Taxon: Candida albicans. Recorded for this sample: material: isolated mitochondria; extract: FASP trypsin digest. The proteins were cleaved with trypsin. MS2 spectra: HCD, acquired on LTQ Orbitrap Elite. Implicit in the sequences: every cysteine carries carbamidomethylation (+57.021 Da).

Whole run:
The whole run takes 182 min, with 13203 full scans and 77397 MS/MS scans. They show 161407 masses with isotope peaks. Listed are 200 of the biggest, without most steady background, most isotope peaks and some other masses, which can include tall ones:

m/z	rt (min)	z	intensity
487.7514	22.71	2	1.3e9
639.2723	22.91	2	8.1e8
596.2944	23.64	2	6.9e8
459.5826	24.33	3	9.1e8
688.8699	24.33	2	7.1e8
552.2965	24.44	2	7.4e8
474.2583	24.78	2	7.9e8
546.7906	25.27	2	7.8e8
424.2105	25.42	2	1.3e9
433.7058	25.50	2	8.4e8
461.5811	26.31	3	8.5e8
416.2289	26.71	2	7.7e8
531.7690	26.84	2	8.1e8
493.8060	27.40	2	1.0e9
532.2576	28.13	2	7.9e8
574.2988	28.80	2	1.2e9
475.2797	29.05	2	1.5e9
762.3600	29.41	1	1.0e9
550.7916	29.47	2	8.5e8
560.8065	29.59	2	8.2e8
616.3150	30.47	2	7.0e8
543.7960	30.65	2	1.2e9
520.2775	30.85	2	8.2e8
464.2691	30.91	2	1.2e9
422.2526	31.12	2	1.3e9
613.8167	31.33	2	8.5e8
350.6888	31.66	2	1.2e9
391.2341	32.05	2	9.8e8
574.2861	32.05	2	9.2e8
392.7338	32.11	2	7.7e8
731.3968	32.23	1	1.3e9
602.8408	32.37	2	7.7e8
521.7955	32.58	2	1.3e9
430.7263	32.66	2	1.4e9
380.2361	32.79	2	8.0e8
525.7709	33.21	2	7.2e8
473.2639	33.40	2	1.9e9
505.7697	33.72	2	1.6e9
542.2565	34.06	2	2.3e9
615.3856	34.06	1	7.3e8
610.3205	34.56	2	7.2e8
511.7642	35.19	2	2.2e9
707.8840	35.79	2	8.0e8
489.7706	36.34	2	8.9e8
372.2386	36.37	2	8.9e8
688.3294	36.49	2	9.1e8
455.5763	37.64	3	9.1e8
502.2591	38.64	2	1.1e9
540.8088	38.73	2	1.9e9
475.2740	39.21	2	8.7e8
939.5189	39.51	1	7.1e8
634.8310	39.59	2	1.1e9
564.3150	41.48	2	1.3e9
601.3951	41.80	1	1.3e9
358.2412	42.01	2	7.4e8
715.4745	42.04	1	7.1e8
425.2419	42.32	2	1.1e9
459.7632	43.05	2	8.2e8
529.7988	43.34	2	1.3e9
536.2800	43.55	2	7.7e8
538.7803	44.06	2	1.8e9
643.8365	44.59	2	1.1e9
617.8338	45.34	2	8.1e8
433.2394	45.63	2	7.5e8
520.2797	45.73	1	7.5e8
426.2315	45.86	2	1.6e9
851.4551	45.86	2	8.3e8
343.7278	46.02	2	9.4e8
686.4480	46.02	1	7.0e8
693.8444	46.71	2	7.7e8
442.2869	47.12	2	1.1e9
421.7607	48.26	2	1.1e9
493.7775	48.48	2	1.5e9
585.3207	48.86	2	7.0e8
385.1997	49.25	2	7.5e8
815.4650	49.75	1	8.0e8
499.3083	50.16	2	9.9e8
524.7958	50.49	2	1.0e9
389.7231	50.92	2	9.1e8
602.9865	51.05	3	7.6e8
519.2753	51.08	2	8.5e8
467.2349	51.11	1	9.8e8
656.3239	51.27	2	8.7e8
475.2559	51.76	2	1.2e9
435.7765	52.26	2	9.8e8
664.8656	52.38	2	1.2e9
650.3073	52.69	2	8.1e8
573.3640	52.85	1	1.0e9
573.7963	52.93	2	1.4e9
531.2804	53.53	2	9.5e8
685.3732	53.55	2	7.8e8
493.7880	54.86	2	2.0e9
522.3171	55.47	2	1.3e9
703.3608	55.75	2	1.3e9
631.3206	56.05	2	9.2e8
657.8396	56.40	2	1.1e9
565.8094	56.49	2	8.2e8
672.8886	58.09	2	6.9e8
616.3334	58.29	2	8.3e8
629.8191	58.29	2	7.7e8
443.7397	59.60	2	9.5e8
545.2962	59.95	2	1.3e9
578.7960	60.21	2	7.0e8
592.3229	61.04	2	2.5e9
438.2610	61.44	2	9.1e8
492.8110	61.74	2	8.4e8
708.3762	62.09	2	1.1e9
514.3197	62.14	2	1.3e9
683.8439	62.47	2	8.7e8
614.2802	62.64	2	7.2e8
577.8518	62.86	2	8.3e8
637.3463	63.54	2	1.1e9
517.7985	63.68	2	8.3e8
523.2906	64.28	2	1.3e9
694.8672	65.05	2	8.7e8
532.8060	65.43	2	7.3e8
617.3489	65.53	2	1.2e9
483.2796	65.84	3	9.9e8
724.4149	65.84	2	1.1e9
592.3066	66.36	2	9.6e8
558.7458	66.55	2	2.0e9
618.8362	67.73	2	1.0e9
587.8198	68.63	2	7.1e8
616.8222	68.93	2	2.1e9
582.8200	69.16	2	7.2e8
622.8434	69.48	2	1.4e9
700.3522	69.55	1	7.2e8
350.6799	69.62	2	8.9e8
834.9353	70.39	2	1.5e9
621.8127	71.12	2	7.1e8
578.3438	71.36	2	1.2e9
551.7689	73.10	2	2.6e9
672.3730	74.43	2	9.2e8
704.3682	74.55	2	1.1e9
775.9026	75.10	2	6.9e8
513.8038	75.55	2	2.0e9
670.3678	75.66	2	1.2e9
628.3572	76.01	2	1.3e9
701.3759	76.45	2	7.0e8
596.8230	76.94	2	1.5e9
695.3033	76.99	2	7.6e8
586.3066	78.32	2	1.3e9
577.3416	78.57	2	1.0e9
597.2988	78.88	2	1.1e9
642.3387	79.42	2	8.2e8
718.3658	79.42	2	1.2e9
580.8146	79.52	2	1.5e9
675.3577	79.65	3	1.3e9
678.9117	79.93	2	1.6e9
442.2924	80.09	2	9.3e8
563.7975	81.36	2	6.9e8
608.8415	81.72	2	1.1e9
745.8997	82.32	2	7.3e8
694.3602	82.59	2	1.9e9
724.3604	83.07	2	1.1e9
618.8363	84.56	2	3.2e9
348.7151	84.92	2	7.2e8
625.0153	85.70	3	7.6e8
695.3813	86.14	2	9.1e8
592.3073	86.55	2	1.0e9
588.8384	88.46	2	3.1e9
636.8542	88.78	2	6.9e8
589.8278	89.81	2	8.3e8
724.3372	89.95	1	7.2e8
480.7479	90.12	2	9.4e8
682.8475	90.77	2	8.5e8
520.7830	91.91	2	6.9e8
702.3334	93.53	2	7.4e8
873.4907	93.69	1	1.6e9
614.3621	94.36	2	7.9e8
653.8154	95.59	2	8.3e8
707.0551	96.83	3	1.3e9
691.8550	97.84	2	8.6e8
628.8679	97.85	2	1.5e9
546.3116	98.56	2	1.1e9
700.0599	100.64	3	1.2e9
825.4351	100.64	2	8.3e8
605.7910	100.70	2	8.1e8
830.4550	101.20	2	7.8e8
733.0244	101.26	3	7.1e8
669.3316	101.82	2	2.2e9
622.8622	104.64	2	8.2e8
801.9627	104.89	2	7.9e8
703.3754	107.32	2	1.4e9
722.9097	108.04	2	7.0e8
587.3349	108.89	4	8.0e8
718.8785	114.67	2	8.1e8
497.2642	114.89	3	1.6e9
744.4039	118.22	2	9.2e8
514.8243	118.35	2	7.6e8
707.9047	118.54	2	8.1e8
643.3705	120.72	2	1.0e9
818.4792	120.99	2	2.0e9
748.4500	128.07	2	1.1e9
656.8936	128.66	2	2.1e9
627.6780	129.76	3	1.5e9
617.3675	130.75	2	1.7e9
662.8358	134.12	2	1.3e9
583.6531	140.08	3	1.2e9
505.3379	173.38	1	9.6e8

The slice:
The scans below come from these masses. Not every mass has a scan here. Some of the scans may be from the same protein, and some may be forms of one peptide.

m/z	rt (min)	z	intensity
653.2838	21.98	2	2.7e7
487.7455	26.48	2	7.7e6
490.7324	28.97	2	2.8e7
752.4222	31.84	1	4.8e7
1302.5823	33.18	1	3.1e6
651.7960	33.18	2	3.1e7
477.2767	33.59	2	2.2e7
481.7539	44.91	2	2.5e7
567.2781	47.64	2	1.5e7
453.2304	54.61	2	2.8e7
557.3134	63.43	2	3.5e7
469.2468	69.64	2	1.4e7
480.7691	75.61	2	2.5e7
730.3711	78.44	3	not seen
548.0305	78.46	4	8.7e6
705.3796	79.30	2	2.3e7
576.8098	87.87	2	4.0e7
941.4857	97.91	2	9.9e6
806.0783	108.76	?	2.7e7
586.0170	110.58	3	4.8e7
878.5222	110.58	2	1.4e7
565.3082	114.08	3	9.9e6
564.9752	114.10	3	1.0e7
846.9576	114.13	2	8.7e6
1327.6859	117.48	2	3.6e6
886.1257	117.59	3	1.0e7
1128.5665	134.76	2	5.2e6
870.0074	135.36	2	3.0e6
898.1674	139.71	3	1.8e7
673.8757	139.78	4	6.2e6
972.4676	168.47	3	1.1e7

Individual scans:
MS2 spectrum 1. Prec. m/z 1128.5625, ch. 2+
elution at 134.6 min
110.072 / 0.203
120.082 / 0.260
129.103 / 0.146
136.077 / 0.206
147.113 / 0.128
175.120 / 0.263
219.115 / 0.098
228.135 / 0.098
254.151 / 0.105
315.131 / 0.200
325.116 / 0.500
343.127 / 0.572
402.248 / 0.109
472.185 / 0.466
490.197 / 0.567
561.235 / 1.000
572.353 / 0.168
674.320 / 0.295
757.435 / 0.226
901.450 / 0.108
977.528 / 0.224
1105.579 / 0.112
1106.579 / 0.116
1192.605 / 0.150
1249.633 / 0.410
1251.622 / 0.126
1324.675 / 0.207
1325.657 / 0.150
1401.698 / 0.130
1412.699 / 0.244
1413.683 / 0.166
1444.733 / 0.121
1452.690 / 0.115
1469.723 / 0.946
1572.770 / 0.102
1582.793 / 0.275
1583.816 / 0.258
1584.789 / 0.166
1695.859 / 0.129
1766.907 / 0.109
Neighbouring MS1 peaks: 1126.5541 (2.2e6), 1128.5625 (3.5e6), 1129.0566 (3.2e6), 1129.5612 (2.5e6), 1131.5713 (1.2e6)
Peptide matches: unassigned

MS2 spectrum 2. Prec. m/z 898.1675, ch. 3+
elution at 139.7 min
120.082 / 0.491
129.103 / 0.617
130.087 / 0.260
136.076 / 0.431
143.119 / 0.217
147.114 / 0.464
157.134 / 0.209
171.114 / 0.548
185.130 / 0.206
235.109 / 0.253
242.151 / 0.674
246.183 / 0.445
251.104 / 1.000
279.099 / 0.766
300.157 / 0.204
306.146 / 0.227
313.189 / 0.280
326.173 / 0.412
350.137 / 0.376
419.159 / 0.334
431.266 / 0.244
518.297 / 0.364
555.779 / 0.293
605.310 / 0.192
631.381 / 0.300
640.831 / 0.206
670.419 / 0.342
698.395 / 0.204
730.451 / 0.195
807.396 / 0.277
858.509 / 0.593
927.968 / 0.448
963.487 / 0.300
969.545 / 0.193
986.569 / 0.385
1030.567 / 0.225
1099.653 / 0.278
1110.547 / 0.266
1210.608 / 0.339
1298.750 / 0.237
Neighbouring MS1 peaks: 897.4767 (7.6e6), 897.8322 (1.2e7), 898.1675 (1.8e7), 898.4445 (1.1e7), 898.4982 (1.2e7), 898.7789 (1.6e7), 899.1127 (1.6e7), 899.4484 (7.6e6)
Peptide matches: {"KPSTAVNPDEAVALGAAIQGAVLSGQVK selected as M+1": "99%"}
Protein: Hsp70 family ATPase (SSQ1, A0A1D8PRH1)
Identified fragments: {"147.114": "y1+ +K", "246.183": "y2+ +V", "431.266": "y4+ +GQ", "518.297": "y5+ +S", "631.381": "y6+ +L", "730.451": "y7+ +V", "858.509": "y9+ +GA", "986.569": "y10+ +Q", "1099.653": "y11+ +I", "1298.750": "y14+ +GAA", "313.189": "b3+ +KPS", "1110.547": "b11+", "555.779": "b11++", "605.310": "b12++ +V", "640.831": "b13++ +A", "129.103": "y1-H2O+", "130.087": "y1-NH3+", "969.545": "y10-NH3+", "242.151": "int AVA", "300.157": "int EAV"}

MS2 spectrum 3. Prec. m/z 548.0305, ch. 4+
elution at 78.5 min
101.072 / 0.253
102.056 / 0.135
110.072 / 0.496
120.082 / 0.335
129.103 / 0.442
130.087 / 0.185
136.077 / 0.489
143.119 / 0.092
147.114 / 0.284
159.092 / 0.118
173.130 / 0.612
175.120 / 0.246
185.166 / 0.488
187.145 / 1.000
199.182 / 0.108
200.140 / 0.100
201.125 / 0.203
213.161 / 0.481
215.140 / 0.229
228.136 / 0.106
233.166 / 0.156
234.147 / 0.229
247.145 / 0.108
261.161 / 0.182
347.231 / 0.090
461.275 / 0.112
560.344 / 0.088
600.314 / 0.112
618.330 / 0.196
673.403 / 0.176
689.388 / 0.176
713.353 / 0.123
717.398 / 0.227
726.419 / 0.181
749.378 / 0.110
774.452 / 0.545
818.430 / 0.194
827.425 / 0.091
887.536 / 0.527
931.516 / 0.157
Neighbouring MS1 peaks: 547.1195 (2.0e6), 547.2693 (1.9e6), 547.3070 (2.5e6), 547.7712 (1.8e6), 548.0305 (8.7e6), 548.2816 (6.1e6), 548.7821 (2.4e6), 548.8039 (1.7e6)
Peptide matches: {"TLSLYWHDAKEDENIQVK": "60%", "something unlisted": "40%"}
Protein: DUF2470 domain-containing protein (CAALFM_CR05860WA, Q59PT7), if the peptide is right
Identified fragments: {"147.114": "y1+ +K", "713.353": "y12++", "215.140": "b2+ +TL", "129.103": "y1-H2O+", "130.087": "y1-NH3+", "827.425": "y7-H2O+", "187.145": "a2+", "101.072": "imm Q", "102.056": "imm E", "110.072": "imm H", "136.077": "imm Y", "159.092": "imm W"}

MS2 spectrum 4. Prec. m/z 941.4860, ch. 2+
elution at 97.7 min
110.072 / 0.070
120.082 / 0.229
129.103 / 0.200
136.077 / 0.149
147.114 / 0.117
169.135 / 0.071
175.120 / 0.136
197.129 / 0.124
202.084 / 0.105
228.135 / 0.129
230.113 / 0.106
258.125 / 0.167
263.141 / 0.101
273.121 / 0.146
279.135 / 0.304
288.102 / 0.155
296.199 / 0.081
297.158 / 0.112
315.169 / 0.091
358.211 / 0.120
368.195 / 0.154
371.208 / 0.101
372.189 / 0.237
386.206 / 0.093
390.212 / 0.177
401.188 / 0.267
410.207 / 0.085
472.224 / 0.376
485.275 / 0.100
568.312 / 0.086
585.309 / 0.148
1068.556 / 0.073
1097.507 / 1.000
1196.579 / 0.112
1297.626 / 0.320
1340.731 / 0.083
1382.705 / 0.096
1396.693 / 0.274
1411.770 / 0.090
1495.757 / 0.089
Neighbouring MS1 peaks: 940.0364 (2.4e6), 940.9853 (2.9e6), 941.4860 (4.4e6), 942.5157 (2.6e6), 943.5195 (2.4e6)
Peptide matches: {"INSAVVTVPAYFNDSQR selected as M+1": "99%"}
Protein: Hsp70 family ATPase (SSQ1, A0A1D8PRH1)
Identified fragments: {"175.120": "y1+ +R", "390.212": "y3+ +SQ", "1097.507": "y9+", "1196.579": "y10+ +V", "1297.626": "y11+ +T", "1396.693": "y12+ +V", "1495.757": "y13+ +V", "228.135": "b2+ +IN", "315.169": "b3+ +S", "386.206": "b4+ +A", "485.275": "b5+ +V", "297.158": "b3-H2O+", "368.195": "b4-H2O+", "358.211": "a4+", "169.135": "int VP-CO", "197.129": "int VP", "202.084": "int NS", "273.121": "int NSA", "372.189": "int NSAV", "120.082": "imm F", "136.077": "imm Y"}

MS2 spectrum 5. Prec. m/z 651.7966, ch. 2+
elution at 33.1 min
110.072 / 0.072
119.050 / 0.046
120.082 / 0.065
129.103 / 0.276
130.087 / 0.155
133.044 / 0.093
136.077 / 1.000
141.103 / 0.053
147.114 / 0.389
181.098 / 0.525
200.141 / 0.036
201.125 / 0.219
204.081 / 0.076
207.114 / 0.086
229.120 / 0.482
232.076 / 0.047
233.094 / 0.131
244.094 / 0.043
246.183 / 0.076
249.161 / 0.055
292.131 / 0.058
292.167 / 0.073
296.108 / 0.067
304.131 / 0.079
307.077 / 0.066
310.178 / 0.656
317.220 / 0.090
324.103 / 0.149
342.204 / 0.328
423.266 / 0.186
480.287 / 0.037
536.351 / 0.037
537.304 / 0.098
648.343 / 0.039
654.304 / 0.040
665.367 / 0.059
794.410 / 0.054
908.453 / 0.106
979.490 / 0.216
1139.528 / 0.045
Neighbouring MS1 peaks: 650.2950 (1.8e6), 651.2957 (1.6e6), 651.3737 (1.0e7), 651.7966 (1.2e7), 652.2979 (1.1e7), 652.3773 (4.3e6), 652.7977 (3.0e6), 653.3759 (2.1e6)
Peptide matches: {"YCANEQGYAVK": "99%"}
Protein: DUF2470 domain-containing protein (CAALFM_CR05860WA, Q59PT7)
Identified fragments: {"147.114": "y1+ +K", "246.183": "y2+ +V", "317.220": "y3+ +A", "480.287": "y4+ +Y", "537.304": "y5+ +G", "665.367": "y6+ +Q", "794.410": "y7+ +E", "908.453": "y8+ +N", "979.490": "y9+ +A", "1139.528": "y10+ +C", "324.103": "b2+ +YC", "129.103": "y1-H2O+", "130.087": "y1-NH3+", "648.343": "y6-NH3+", "296.108": "a2+", "204.081": "int CA-CO", "232.076": "int CA", "244.094": "int NE", "292.131": "int GYA", "133.044": "imm C(cam)", "136.077": "imm Y"}

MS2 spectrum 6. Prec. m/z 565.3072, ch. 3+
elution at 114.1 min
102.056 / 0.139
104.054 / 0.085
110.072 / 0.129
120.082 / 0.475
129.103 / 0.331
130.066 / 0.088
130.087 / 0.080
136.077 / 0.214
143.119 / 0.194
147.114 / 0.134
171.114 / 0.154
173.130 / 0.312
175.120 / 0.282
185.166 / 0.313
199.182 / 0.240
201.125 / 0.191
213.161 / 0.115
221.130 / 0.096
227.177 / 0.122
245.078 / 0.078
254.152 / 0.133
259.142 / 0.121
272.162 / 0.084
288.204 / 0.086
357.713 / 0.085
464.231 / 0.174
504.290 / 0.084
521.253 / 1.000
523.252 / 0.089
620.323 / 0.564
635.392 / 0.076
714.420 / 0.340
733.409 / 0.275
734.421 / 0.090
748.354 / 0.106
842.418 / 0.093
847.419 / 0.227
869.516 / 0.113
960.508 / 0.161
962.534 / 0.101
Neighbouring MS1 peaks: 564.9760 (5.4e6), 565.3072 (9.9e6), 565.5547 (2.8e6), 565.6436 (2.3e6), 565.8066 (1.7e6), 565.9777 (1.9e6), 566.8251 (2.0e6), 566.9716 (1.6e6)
Peptide matches: {"FKDIDEVLLVGGMTR selected as M+1": "99%"}
Protein: Hsp70 family ATPase (SSQ1, A0A1D8PRH1)
Identified fragments: {"175.120": "y1+ +R", "464.231": "y4+ +GMT", "521.253": "y5+ +G", "620.323": "y6+ +V", "733.409": "y7+ +L", "504.290": "b4+", "748.354": "b6+ +DE", "847.419": "b7+ +V", "960.508": "b8+ +L", "185.166": "int VL-CO", "199.182": "int LL-CO", "213.161": "int VL", "227.177": "int LL", "245.078": "int DE", "102.056": "imm E", "104.054": "imm M", "120.082": "imm F"}

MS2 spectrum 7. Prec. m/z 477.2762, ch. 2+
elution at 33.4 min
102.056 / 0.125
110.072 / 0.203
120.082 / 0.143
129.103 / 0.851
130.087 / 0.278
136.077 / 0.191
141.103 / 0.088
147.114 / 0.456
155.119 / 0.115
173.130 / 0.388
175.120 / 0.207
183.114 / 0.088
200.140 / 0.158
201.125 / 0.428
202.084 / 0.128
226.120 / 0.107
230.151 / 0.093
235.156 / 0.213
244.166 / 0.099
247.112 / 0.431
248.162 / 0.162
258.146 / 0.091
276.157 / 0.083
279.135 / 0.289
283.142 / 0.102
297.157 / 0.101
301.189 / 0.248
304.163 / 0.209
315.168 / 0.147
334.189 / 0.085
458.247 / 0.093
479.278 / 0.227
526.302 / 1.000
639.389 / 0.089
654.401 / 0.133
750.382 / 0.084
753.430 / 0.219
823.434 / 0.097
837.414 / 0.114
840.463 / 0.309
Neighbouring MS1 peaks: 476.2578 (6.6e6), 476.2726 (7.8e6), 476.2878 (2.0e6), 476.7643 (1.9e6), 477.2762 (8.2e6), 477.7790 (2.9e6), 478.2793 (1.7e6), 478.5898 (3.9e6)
Peptide matches: {"LSNIPQGPK": "99%"}
Protein: Hsp70 family ATPase (SSQ1, A0A1D8PRH1)
Identified fragments: {"147.114": "y1+ +K", "244.166": "y2+ +P", "301.189": "y3+ +G", "526.302": "y5+ +PQ", "639.389": "y6+ +I", "753.430": "y7+ +N", "840.463": "y8+ +S", "201.125": "b2+ +LS", "315.168": "b3+ +N", "129.103": "y1-H2O+", "130.087": "y1-NH3+", "823.434": "y8-NH3+", "183.114": "b2-H2O+", "297.157": "b3-H2O+", "173.130": "a2+", "202.084": "int SN", "226.120": "int PQ", "283.142": "int PQG"}

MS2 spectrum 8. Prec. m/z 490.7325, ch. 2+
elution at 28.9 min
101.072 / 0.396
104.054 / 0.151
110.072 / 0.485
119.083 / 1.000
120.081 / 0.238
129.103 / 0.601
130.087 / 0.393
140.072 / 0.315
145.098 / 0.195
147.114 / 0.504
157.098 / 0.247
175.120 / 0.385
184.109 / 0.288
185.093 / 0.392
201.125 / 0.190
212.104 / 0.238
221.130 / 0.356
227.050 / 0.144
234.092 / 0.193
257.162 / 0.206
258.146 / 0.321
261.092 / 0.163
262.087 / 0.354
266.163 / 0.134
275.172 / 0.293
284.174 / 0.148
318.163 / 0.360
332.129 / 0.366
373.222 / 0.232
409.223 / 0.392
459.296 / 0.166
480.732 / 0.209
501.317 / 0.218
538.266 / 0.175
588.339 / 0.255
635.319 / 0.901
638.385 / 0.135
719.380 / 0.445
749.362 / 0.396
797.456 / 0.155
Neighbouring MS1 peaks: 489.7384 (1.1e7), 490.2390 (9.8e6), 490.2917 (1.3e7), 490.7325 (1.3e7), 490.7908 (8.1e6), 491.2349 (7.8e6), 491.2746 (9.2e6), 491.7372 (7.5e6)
Peptide matches: {"TCMEAIQK": "99%"}
Protein: Hsp70 family ATPase (SSQ1, A0A1D8PRH1)
Identified fragments: {"147.114": "y1+ +K", "275.172": "y2+ +Q", "459.296": "y4+ +AI", "588.339": "y5+ +E", "719.380": "y6+ +M", "262.087": "b2+ +TC", "129.103": "y1-H2O+", "130.087": "y1-NH3+", "257.162": "y2-H2O+", "258.146": "y2-NH3+", "234.092": "a2+", "332.129": "int MEA", "101.072": "imm Q", "104.054": "imm M"}

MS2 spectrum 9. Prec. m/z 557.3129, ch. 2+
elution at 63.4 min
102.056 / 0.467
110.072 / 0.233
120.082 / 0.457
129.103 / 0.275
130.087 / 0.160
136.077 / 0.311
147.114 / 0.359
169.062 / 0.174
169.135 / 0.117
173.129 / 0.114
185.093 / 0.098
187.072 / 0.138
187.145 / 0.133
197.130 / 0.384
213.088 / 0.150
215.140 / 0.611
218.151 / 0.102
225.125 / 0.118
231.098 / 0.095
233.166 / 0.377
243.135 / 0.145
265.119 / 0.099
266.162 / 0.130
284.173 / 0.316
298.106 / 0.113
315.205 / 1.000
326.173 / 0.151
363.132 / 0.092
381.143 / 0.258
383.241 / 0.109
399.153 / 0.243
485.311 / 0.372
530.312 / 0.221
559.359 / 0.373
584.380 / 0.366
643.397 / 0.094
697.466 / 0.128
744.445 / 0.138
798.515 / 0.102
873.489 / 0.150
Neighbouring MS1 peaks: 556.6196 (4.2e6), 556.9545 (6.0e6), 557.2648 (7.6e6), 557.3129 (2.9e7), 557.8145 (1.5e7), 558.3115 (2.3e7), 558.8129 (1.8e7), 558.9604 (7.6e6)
Peptide matches: {"EGETLVGLPAK": "99%"}
Protein: Hsp70 family ATPase (SSQ1, A0A1D8PRH1)
Identified fragments: {"147.114": "y1+ +K", "218.151": "y2+ +A", "315.205": "y3+ +P", "485.311": "y5+ +GL", "584.380": "y6+ +V", "697.466": "y7+ +L", "798.515": "y8+ +T", "187.072": "b2+ +EG", "129.103": "y1-H2O+", "130.087": "y1-NH3+", "169.062": "b2-H2O+", "298.106": "b3-H2O+", "399.153": "b4-H2O+", "102.056": "a1+", "187.145": "int TL-CO", "197.130": "int TL-H2O", "213.088": "int ET-H2O", "215.140": "int TL", "231.098": "int ET"}

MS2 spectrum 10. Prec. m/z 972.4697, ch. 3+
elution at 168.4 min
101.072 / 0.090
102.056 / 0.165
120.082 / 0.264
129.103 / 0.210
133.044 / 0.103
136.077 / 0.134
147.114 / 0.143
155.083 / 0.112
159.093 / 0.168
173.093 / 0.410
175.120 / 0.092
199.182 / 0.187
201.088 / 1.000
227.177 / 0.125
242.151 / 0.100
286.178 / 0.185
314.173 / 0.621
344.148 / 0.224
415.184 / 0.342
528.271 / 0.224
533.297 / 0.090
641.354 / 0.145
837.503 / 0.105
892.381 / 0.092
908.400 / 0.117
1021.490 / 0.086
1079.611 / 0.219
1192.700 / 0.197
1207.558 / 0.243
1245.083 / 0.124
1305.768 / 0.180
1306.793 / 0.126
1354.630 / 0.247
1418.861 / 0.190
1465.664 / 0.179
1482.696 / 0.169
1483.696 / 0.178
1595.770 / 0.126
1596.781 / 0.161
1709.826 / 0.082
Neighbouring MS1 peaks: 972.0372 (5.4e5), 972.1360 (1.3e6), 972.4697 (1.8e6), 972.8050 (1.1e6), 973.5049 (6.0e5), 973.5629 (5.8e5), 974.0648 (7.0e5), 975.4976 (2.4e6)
Peptide matches: {"AEILCTDTETALIQFGELMEDEEKK selected as M+2": "90%"}
Protein: Hsp70 family ATPase (SSQ1, A0A1D8PRH1)
Identified fragments: {"147.114": "y1+ +K", "533.297": "y4+ +EEK", "908.400": "y7+ +MED", "1021.490": "y8+ +L", "1207.558": "y10+ +GE", "1354.630": "y11+ +F", "1482.696": "y12+ +Q", "1595.770": "y13+ +I", "201.088": "b2+ +AE", "314.173": "b3+ +I", "129.103": "y1-H2O+", "1465.664": "y12-NH3+", "173.093": "a2+", "286.178": "a3+", "199.182": "int IL-CO", "227.177": "int IL", "242.151": "int IQ", "101.072": "imm Q", "102.056": "imm E", "120.082": "imm F", "133.044": "imm C(cam)", "1483.696": "y12+ 13C", "1596.781": "y13+ 13C"}

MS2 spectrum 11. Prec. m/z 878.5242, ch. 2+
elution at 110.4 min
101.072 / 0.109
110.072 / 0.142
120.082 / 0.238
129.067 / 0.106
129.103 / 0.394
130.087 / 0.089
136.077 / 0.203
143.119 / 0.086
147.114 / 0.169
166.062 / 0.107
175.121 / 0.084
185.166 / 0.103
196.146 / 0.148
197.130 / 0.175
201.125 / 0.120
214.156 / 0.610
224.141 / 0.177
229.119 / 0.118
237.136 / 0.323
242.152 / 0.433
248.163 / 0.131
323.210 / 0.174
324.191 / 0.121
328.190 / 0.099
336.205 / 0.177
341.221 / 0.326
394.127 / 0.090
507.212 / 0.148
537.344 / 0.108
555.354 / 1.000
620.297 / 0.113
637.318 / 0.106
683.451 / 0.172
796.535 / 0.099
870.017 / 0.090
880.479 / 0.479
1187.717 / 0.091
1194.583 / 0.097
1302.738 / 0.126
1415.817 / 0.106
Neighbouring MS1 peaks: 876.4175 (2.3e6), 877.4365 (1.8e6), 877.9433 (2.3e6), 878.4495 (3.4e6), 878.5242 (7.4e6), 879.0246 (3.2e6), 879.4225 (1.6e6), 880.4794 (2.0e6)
Peptide matches: {"QIVIDYDIIKPPITK": "99%"}
Protein: DUF2470 domain-containing protein (CAALFM_CR05860WA, Q59PT7)
Identified fragments: {"147.114": "y1+ +K", "248.163": "y2+ +T", "555.354": "y5+ +PPI", "683.451": "y6+ +K", "796.535": "y7+ +I", "1187.717": "y10+ +YDI", "1302.738": "y11+ +D", "1415.817": "y12+ +I", "242.152": "b2+ +QI", "341.221": "b3+ +V", "129.103": "y1-H2O+", "130.087": "y1-NH3+", "537.344": "y5-H2O+", "224.141": "b2-H2O+", "323.210": "b3-H2O+", "324.191": "b3-NH3+", "101.072": "a1+", "214.156": "a2+", "870.017": "precursor-NH3++", "201.125": "int ID-CO", "229.119": "int ID", "328.190": "int VID", "394.127": "int DYD", "507.212": "int IDYD", "136.077": "imm Y"}

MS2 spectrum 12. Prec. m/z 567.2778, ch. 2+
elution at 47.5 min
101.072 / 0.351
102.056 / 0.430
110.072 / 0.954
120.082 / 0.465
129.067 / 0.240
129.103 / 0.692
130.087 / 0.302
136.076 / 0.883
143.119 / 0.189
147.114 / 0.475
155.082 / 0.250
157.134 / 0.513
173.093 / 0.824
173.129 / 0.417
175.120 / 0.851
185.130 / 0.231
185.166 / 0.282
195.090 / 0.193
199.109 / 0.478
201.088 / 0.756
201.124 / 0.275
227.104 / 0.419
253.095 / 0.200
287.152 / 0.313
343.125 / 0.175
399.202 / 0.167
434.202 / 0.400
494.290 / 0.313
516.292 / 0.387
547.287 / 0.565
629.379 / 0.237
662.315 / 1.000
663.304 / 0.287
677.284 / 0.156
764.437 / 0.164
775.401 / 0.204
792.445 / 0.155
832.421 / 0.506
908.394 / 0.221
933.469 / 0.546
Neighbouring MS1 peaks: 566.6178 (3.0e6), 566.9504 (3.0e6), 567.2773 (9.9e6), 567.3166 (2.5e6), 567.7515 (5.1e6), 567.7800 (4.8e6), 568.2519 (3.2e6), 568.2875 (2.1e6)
Peptide matches: {"AETGIDLSGDR": "99%"}
Protein: Hsp70 family ATPase (SSQ1, A0A1D8PRH1)
Identified fragments: {"175.120": "y1+ +R", "434.202": "y4+ +SGD", "547.287": "y5+ +L", "662.315": "y6+ +D", "775.401": "y7+ +I", "832.421": "y8+ +G", "933.469": "y9+ +T", "201.088": "b2+ +AE", "173.093": "a2+", "102.056": "imm E"}

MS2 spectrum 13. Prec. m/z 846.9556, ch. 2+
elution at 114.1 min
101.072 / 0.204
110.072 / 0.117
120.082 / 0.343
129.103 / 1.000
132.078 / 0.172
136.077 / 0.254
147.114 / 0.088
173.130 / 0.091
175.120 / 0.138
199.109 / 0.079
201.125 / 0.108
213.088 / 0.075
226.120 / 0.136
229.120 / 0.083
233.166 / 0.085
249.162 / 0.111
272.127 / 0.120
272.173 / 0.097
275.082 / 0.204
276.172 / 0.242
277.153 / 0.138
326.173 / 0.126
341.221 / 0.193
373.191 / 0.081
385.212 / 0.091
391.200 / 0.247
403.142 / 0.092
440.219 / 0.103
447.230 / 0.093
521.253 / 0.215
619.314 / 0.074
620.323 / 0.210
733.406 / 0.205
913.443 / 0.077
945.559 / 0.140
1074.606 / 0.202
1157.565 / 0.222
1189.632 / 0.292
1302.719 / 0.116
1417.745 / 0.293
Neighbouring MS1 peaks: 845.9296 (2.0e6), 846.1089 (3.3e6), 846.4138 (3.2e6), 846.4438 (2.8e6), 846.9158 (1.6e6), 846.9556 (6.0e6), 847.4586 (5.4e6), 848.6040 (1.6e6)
Peptide matches: {"FKDIDEVLLVGGMTR": "99%"}
Protein: Hsp70 family ATPase (SSQ1, A0A1D8PRH1)
Identified fragments: {"175.120": "y1+ +R", "521.253": "y5+", "620.323": "y6+ +V", "733.406": "y7+ +L", "945.559": "y9+ +VL", "1074.606": "y10+ +E", "1189.632": "y11+ +D", "1302.719": "y12+ +I", "276.172": "b2+ +FK", "391.200": "b3+ +D", "619.314": "b5+ +ID", "1417.745": "b13+", "373.191": "b3-H2O+", "201.125": "int DI-CO", "229.120": "int DI", "120.082": "imm F"}

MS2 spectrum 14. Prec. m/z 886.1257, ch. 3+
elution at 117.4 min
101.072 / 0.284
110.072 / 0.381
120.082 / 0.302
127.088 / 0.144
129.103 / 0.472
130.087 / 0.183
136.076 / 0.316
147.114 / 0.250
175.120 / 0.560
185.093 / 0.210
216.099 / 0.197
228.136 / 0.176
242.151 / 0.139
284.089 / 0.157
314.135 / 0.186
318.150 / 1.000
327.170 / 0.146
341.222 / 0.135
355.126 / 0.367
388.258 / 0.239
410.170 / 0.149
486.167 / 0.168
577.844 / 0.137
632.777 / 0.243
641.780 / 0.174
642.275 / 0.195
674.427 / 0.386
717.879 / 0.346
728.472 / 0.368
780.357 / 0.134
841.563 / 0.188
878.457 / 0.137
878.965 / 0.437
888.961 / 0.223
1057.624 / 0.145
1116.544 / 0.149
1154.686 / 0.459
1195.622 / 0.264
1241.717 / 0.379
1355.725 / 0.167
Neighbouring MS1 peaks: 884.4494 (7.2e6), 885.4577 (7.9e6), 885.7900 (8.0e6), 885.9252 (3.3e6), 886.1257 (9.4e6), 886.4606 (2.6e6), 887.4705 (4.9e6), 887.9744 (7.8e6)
Peptide matches: {"QGDAMLSSHSGQTISPSEIGGLILQK selected as M+2": "80%", "Q(+0.98)GDAMLSSHSGQTISPSEIGGLILQK selected as M+1": "5%"}
Protein: Hsp70 family ATPase (SSQ1, A0A1D8PRH1)
Identified fragments, assuming the first: {"147.114": "y1+ +K", "388.258": "y3+ +LQ", "728.472": "y7+", "841.563": "y8+ +I", "1057.624": "y10+ +SE", "1154.686": "y11+ +P", "577.844": "y11++", "1241.717": "y12+ +S", "129.103": "y1-H2O+", "130.087": "y1-NH3+", "284.089": "b3-NH3+", "355.126": "b4-NH3+", "486.167": "b5-NH3+", "641.780": "b13-H2O++", "642.275": "b13-NH3++", "101.072": "a1+", "228.136": "int IGG", "314.135": "int PSE", "341.222": "int IGGL", "110.072": "imm H"}

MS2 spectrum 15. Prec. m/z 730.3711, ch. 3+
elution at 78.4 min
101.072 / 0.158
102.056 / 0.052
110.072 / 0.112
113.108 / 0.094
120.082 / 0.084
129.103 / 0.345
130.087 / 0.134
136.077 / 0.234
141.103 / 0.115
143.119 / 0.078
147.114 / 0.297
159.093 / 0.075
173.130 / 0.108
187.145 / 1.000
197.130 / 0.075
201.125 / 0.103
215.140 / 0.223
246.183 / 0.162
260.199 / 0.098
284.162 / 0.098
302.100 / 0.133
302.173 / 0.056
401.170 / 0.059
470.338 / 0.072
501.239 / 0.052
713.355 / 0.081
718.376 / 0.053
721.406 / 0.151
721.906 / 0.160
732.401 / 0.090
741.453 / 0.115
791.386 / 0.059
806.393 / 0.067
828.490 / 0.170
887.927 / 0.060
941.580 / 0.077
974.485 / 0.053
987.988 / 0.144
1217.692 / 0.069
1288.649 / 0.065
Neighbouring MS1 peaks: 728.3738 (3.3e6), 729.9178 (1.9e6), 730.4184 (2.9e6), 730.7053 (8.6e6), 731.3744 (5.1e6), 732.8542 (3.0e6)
Peptide matches: {"TLSLYWHDAKEDENIQVK": "99%"}
Protein: DUF2470 domain-containing protein (CAALFM_CR05860WA, Q59PT7)
Identified fragments: {"147.114": "y1+ +K", "246.183": "y2+ +V", "974.485": "y8+", "1288.649": "y11+ +DAK", "713.355": "y12++ +H", "806.393": "y13++ +W", "887.927": "y14++ +Y", "987.988": "y16++ +SL", "215.140": "b2+ +TL", "302.173": "b3+ +S", "129.103": "y1-H2O+", "130.087": "y1-NH3+", "197.130": "b2-H2O+", "284.162": "b3-H2O+", "187.145": "a2+", "173.130": "int LS-CO", "201.125": "int LS", "101.072": "imm Q", "102.056": "imm E", "110.072": "imm H", "136.077": "imm Y", "159.093": "imm W"}

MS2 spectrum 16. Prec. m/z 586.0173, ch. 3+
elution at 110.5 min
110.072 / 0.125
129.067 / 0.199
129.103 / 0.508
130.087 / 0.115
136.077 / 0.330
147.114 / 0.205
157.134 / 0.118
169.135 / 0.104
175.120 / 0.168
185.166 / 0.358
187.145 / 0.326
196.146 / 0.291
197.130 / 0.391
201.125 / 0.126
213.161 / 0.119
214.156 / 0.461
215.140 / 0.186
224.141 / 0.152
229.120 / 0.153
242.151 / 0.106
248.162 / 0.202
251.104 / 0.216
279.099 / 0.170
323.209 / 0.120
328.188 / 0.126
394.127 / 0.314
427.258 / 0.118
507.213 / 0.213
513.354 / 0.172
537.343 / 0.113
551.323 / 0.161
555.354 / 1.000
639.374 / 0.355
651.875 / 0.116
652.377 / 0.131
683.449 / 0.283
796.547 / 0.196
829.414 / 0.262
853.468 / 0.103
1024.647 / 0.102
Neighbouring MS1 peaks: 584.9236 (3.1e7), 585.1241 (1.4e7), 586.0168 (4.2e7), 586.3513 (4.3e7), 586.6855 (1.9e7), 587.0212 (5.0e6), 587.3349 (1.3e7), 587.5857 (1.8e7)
Same neutral mass as scan 11, in a different charge state and at about the same time. Shared peaks include scan 11's b2+, y1+, y2+, y5+ and y6+.
Peptide matches: {"QIVIDYDIIKPPITK": "99%"}
Protein: DUF2470 domain-containing protein (CAALFM_CR05860WA, Q59PT7)
Identified fragments: {"147.114": "y1+ +K", "248.162": "y2+ +T", "555.354": "y5+ +PPI", "683.449": "y6+ +K", "1024.647": "y9+ +DII", "651.875": "y11++ +DY", "242.151": "b2+ +QI", "129.103": "y1-H2O+", "130.087": "y1-NH3+", "537.343": "y5-H2O+", "224.141": "b2-H2O+", "323.209": "b3-H2O+", "551.323": "b5-H2O+", "829.414": "b7-H2O+", "214.156": "a2+", "185.166": "int IV-CO", "187.145": "int IT-CO", "197.130": "int IT-H2O", "201.125": "int ID-CO", "213.161": "int IV", "215.140": "int IT", "229.120": "int ID", "251.104": "int DY-CO", "279.099": "int DY", "328.188": "int VID", "394.127": "int DYD", "507.213": "int IDYD", "136.077": "imm Y", "652.377": "y11++ 13C"}

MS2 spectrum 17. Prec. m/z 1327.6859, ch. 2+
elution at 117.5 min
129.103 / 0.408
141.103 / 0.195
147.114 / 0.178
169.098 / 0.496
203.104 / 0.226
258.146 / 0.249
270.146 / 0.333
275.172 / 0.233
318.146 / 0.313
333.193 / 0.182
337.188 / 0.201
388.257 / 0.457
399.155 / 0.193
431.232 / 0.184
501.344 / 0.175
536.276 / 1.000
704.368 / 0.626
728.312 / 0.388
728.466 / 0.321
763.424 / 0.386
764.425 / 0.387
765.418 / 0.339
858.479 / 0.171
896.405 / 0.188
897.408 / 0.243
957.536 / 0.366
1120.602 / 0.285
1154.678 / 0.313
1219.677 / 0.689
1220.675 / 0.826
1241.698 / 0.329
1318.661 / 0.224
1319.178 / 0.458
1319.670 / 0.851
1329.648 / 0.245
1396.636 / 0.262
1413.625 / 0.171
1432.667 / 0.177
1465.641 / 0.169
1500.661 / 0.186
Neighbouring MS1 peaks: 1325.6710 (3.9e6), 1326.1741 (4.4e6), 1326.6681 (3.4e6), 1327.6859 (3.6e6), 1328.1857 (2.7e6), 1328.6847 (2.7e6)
Peptide matches: {"QGDAMLSSHSGQTISPSEIGGLILQK": "90%"}
Protein: Hsp70 family ATPase (SSQ1, A0A1D8PRH1)
Identified fragments: {"147.114": "y1+ +K", "275.172": "y2+ +Q", "388.257": "y3+ +L", "501.344": "y4+ +I", "728.466": "y7+ +GGL", "1154.678": "y11+", "1241.698": "y12+ +S", "1413.625": "b14+", "1500.661": "b15+ +S", "129.103": "y1-H2O+", "258.146": "y2-NH3+", "1396.636": "b14-NH3+", "1318.661": "precursor-H2O++", "1319.178": "precursor-NH3++", "1319.670": "precursor-NH3++ 13C"}

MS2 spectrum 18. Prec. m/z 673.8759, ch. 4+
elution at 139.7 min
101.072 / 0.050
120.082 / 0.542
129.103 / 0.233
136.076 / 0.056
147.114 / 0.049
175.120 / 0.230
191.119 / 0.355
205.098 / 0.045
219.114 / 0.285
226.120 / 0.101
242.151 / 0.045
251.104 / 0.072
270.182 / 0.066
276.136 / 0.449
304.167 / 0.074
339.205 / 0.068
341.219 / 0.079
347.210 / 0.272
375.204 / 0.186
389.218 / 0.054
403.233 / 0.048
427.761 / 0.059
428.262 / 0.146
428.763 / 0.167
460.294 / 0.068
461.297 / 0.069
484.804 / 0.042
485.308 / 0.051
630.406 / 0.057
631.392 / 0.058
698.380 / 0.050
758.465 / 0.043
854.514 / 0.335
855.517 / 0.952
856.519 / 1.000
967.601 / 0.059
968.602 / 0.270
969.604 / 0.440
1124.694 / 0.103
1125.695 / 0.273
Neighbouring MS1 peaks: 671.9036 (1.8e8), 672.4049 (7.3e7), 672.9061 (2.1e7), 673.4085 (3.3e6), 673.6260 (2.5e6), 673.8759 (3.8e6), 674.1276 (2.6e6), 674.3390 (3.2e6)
Peptide matches: none found

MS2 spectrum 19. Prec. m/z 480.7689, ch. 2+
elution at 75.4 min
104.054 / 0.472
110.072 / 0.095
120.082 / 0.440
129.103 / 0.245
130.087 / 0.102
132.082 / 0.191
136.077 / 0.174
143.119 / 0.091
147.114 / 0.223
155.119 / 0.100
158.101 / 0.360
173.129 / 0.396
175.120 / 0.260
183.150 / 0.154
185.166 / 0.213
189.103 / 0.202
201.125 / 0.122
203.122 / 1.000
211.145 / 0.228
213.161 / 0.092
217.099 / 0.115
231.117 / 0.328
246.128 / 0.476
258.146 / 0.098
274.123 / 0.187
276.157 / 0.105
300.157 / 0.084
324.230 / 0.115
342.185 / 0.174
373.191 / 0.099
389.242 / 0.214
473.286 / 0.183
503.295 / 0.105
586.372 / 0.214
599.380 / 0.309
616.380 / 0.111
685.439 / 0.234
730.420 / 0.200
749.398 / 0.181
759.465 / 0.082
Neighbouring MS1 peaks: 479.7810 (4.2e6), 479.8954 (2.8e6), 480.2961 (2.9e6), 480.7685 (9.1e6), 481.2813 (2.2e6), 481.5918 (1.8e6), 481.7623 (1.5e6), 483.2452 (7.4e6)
Peptide matches: {"MVMPIIEK": "99%"}
Protein: Hsp70 family ATPase (SSQ1, A0A1D8PRH1)
Identified fragments: {"147.114": "y1+ +K", "276.157": "y2+ +E", "389.242": "y3+ +I", "599.380": "y5+ +PI", "730.420": "y6+ +M", "231.117": "b2+ +MV", "129.103": "y1-H2O+", "130.087": "y1-NH3+", "258.146": "y2-H2O+", "203.122": "a2+", "324.230": "int PII", "342.185": "int MPI", "104.054": "imm M"}

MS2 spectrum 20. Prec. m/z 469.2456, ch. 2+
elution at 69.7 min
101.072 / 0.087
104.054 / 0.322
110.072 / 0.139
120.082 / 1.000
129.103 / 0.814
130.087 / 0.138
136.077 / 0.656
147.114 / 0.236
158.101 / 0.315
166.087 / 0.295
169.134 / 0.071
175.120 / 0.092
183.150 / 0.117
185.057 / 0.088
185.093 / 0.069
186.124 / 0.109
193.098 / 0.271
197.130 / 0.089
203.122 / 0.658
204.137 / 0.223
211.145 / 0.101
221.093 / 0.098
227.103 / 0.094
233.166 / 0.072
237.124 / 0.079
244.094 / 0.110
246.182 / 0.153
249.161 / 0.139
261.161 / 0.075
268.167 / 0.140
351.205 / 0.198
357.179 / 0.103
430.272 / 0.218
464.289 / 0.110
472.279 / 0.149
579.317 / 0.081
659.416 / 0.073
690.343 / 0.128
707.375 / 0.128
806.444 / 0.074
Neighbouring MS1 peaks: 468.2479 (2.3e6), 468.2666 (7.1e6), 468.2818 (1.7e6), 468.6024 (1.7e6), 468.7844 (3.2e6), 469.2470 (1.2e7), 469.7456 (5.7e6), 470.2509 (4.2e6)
Peptide matches: {"MVQDLFGK": "99%"}
Protein: Hsp70 family ATPase (SSQ1, A0A1D8PRH1)
Identified fragments: {"147.114": "y1+ +K", "204.137": "y2+ +G", "351.205": "y3+ +F", "464.289": "y4+ +L", "579.317": "y5+ +D", "707.375": "y6+ +Q", "806.444": "y7+ +V", "129.103": "y1-H2O+", "130.087": "y1-NH3+", "186.124": "y2-H2O+", "690.343": "y6-NH3+", "203.122": "a2+", "233.166": "int LF-CO", "244.094": "int QD", "261.161": "int LF", "357.179": "int QDL", "101.072": "imm Q", "104.054": "imm M", "120.082": "imm F"}

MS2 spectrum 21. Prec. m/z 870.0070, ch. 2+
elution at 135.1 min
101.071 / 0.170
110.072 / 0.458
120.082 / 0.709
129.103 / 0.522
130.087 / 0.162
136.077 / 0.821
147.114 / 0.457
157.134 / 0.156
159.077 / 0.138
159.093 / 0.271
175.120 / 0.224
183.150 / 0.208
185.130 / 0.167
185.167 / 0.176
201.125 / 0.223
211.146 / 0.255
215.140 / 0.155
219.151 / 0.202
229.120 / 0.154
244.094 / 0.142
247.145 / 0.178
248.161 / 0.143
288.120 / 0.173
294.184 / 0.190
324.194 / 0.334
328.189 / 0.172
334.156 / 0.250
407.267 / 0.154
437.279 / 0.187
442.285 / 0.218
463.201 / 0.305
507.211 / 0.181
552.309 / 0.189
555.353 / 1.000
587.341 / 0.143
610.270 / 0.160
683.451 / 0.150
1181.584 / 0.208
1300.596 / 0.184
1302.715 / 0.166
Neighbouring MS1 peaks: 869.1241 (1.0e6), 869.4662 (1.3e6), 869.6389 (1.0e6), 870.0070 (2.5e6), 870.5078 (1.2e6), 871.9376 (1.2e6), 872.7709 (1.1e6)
Relative to scan 16, the neutral mass is about 17.03 Da lighter. Recurring here: that scan's y1+, y2+, y5+ and y6+.
Peptide matches: {"(-17.03)-QIVIDYDIIKPPITK": "99%"}
Protein: DUF2470 domain-containing protein (CAALFM_CR05860WA, Q59PT7)
Identified fragments: {"147.114": "y1+ +K", "248.161": "y2+ +T", "555.353": "y5+ +PPI", "683.451": "y6+ +K", "324.194": "b3+ +(-17.03)-QIV", "437.279": "b4+ +I", "552.309": "b5+ +D", "129.103": "y1-H2O+", "130.087": "y1-NH3+", "328.189": "int VID", "507.211": "int IDYD", "101.071": "imm Q", "136.077": "imm Y"}

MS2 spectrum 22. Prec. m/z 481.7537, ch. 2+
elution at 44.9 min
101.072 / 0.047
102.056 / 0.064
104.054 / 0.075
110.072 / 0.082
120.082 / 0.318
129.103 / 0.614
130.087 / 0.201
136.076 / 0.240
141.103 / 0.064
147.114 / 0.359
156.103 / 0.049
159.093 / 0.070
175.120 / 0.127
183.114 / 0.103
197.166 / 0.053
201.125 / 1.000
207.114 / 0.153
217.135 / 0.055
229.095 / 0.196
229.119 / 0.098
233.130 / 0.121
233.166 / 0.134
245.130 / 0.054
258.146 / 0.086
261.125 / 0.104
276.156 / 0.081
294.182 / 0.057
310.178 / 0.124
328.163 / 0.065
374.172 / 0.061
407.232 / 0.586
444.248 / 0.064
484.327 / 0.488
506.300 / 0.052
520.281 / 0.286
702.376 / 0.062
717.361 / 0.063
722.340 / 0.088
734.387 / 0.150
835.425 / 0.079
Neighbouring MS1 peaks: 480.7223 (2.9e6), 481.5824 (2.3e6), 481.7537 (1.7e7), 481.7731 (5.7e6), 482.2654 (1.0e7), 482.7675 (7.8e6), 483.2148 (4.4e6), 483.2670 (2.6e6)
Peptide matches: {"DLNNVPYK": "99%"}
Protein: Hsp70 family ATPase (SSQ1, A0A1D8PRH1)
Identified fragments: {"147.114": "y1+ +K", "310.178": "y2+ +Y", "407.232": "y3+ +P", "506.300": "y4+ +V", "734.387": "y6+ +NN", "229.119": "b2+ +DL", "129.103": "y1-H2O+", "130.087": "y1-NH3+", "717.361": "y6-NH3+", "201.125": "a2+", "229.095": "int NN", "233.130": "int PY-CO", "261.125": "int PY", "328.163": "int NNV", "136.076": "imm Y"}

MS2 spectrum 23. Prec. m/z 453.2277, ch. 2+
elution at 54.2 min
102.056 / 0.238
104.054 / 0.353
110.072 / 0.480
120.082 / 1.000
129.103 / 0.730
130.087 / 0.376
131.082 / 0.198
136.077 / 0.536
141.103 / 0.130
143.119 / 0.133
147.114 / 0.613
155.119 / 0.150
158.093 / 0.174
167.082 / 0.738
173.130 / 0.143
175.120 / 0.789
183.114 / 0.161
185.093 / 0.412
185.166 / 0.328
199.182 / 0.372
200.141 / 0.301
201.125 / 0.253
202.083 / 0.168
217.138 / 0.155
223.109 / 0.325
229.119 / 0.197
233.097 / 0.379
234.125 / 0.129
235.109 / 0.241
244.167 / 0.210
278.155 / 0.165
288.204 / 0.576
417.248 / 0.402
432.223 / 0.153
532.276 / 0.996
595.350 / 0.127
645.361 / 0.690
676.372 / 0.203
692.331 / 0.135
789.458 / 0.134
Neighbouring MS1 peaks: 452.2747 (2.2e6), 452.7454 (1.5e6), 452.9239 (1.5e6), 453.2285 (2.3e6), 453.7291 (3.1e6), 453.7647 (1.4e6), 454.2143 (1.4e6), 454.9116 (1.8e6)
Peptide matches: {"EMIDEIR": "99%"}
Protein: Hsp70 family ATPase (SSQ1, A0A1D8PRH1)
Identified fragments: {"175.120": "y1+ +R", "288.204": "y2+ +I", "417.248": "y3+ +E", "532.276": "y4+ +D", "645.361": "y5+ +I", "158.093": "y1-NH3+", "102.056": "a1+", "233.097": "a2+", "104.054": "imm M"}

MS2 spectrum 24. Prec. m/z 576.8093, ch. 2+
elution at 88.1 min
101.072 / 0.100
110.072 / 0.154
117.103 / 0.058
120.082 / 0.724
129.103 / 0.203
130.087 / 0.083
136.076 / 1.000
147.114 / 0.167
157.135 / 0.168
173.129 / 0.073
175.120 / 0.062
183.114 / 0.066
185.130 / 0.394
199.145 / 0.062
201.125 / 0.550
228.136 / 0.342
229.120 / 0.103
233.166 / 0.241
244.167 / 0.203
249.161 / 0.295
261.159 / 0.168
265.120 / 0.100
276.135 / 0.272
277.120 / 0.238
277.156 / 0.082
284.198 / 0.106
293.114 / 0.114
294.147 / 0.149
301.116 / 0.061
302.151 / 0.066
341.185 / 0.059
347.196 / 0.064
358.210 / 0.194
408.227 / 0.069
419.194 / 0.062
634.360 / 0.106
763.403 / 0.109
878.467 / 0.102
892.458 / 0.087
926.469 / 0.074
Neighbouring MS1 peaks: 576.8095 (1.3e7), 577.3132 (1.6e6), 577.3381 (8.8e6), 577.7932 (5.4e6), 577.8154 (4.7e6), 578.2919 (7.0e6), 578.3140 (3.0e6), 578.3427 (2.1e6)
Peptide matches: {"LFANDALFNK": "90%"}
Protein: DUF2470 domain-containing protein (CAALFM_CR05860WA, Q59PT7)
Identified fragments: {"147.114": "y1+ +K", "408.227": "y3+ +FN", "261.159": "b2+ +LF", "892.458": "b8+", "129.103": "y1-H2O+", "130.087": "y1-NH3+", "233.166": "a2+", "301.116": "int AND", "120.082": "imm F"}

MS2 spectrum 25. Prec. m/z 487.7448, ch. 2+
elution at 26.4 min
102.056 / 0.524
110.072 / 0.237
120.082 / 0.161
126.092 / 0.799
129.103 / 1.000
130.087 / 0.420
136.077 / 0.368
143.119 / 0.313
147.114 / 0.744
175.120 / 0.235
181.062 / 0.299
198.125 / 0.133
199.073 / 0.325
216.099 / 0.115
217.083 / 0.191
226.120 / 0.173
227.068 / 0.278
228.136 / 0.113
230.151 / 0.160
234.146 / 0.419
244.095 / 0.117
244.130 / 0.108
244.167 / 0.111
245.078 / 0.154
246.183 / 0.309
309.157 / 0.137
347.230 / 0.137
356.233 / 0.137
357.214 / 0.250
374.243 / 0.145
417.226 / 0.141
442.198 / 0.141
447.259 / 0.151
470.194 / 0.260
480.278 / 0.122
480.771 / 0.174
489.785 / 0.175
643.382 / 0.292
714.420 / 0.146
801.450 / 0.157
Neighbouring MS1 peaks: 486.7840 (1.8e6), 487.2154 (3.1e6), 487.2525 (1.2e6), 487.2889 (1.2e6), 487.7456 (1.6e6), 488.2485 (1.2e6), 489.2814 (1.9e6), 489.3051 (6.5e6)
Peptide matches: {"EDENIQVK": "95%"}
Protein: DUF2470 domain-containing protein (CAALFM_CR05860WA, Q59PT7)
Identified fragments: {"147.114": "y1+ +K", "246.183": "y2+ +V", "374.243": "y3+ +Q", "244.167": "y4++ +I", "245.078": "b2+ +ED", "129.103": "y1-H2O+", "130.087": "y1-NH3+", "356.233": "y3-H2O+", "357.214": "y3-NH3+", "227.068": "b2-H2O+", "102.056": "a1+", "217.083": "a2+"}

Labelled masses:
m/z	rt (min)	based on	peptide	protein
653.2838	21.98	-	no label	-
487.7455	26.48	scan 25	EDENIQVK	DUF2470 domain-containing protein (Q59PT7)
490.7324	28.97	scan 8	TCMEAIQK	SSQ1
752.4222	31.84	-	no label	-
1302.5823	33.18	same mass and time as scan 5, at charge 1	YCANEQGYAVK	DUF2470 domain-containing protein (Q59PT7)
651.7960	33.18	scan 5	YCANEQGYAVK	DUF2470 domain-containing protein (Q59PT7)
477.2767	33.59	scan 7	LSNIPQGPK	SSQ1
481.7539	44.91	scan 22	DLNNVPYK	SSQ1
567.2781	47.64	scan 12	AETGIDLSGDR	SSQ1
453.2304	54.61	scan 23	EMIDEIR	SSQ1
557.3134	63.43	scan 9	EGETLVGLPAK	SSQ1
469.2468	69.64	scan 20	MVQDLFGK	SSQ1
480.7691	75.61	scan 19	MVMPIIEK	SSQ1
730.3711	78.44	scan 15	TLSLYWHDAKEDENIQVK	DUF2470 domain-containing protein (Q59PT7)
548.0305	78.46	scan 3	TLSLYWHDAKEDENIQVK (uncertain)	DUF2470 domain-containing protein (Q59PT7), if the peptide is right
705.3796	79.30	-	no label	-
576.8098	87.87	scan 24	LFANDALFNK	DUF2470 domain-containing protein (Q59PT7)
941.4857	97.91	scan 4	INSAVVTVPAYFNDSQR selected as M+1	SSQ1
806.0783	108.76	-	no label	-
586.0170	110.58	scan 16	QIVIDYDIIKPPITK	DUF2470 domain-containing protein (Q59PT7)
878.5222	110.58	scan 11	QIVIDYDIIKPPITK	DUF2470 domain-containing protein (Q59PT7)
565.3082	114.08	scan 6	FKDIDEVLLVGGMTR selected as M+1	SSQ1
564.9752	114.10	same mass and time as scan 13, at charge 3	FKDIDEVLLVGGMTR	SSQ1
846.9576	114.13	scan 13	FKDIDEVLLVGGMTR	SSQ1
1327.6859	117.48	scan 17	QGDAMLSSHSGQTISPSEIGGLILQK	SSQ1
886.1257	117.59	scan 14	QGDAMLSSHSGQTISPSEIGGLILQK selected as M+2 (uncertain)	SSQ1
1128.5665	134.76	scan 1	no label	-
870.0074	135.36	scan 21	(-17.03)-QIVIDYDIIKPPITK	DUF2470 domain-containing protein (Q59PT7)
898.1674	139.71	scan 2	KPSTAVNPDEAVALGAAIQGAVLSGQVK selected as M+1	SSQ1
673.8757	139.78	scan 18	no label	-
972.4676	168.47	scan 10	AEILCTDTETALIQFGELMEDEEKK selected as M+2	SSQ1

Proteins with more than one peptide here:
- Scans 2, 4, 6, 7, 8, 9, 10, 12, 13, 14, 17, 19, 20, 22 and 23: 13 peptides of Hsp70 family ATPase (SSQ1, A0A1D8PRH1). These scans cover residues 60-70, 100-107, 113-138, 151-167, 258-268, 316-323, 339-353, 360-395, 467-475, 556-580, 591-597 and 618-625 of its 638 residues.
- Scans 5, 11, 15, 16, 21, 24 and 25: 5 peptides of DUF2470 domain-containing protein (CAALFM_CR05860WA, Q59PT7). These scans cover residues 49-81, 96-106 and 141-150 of its 226 residues. Scan 3 may belong here too.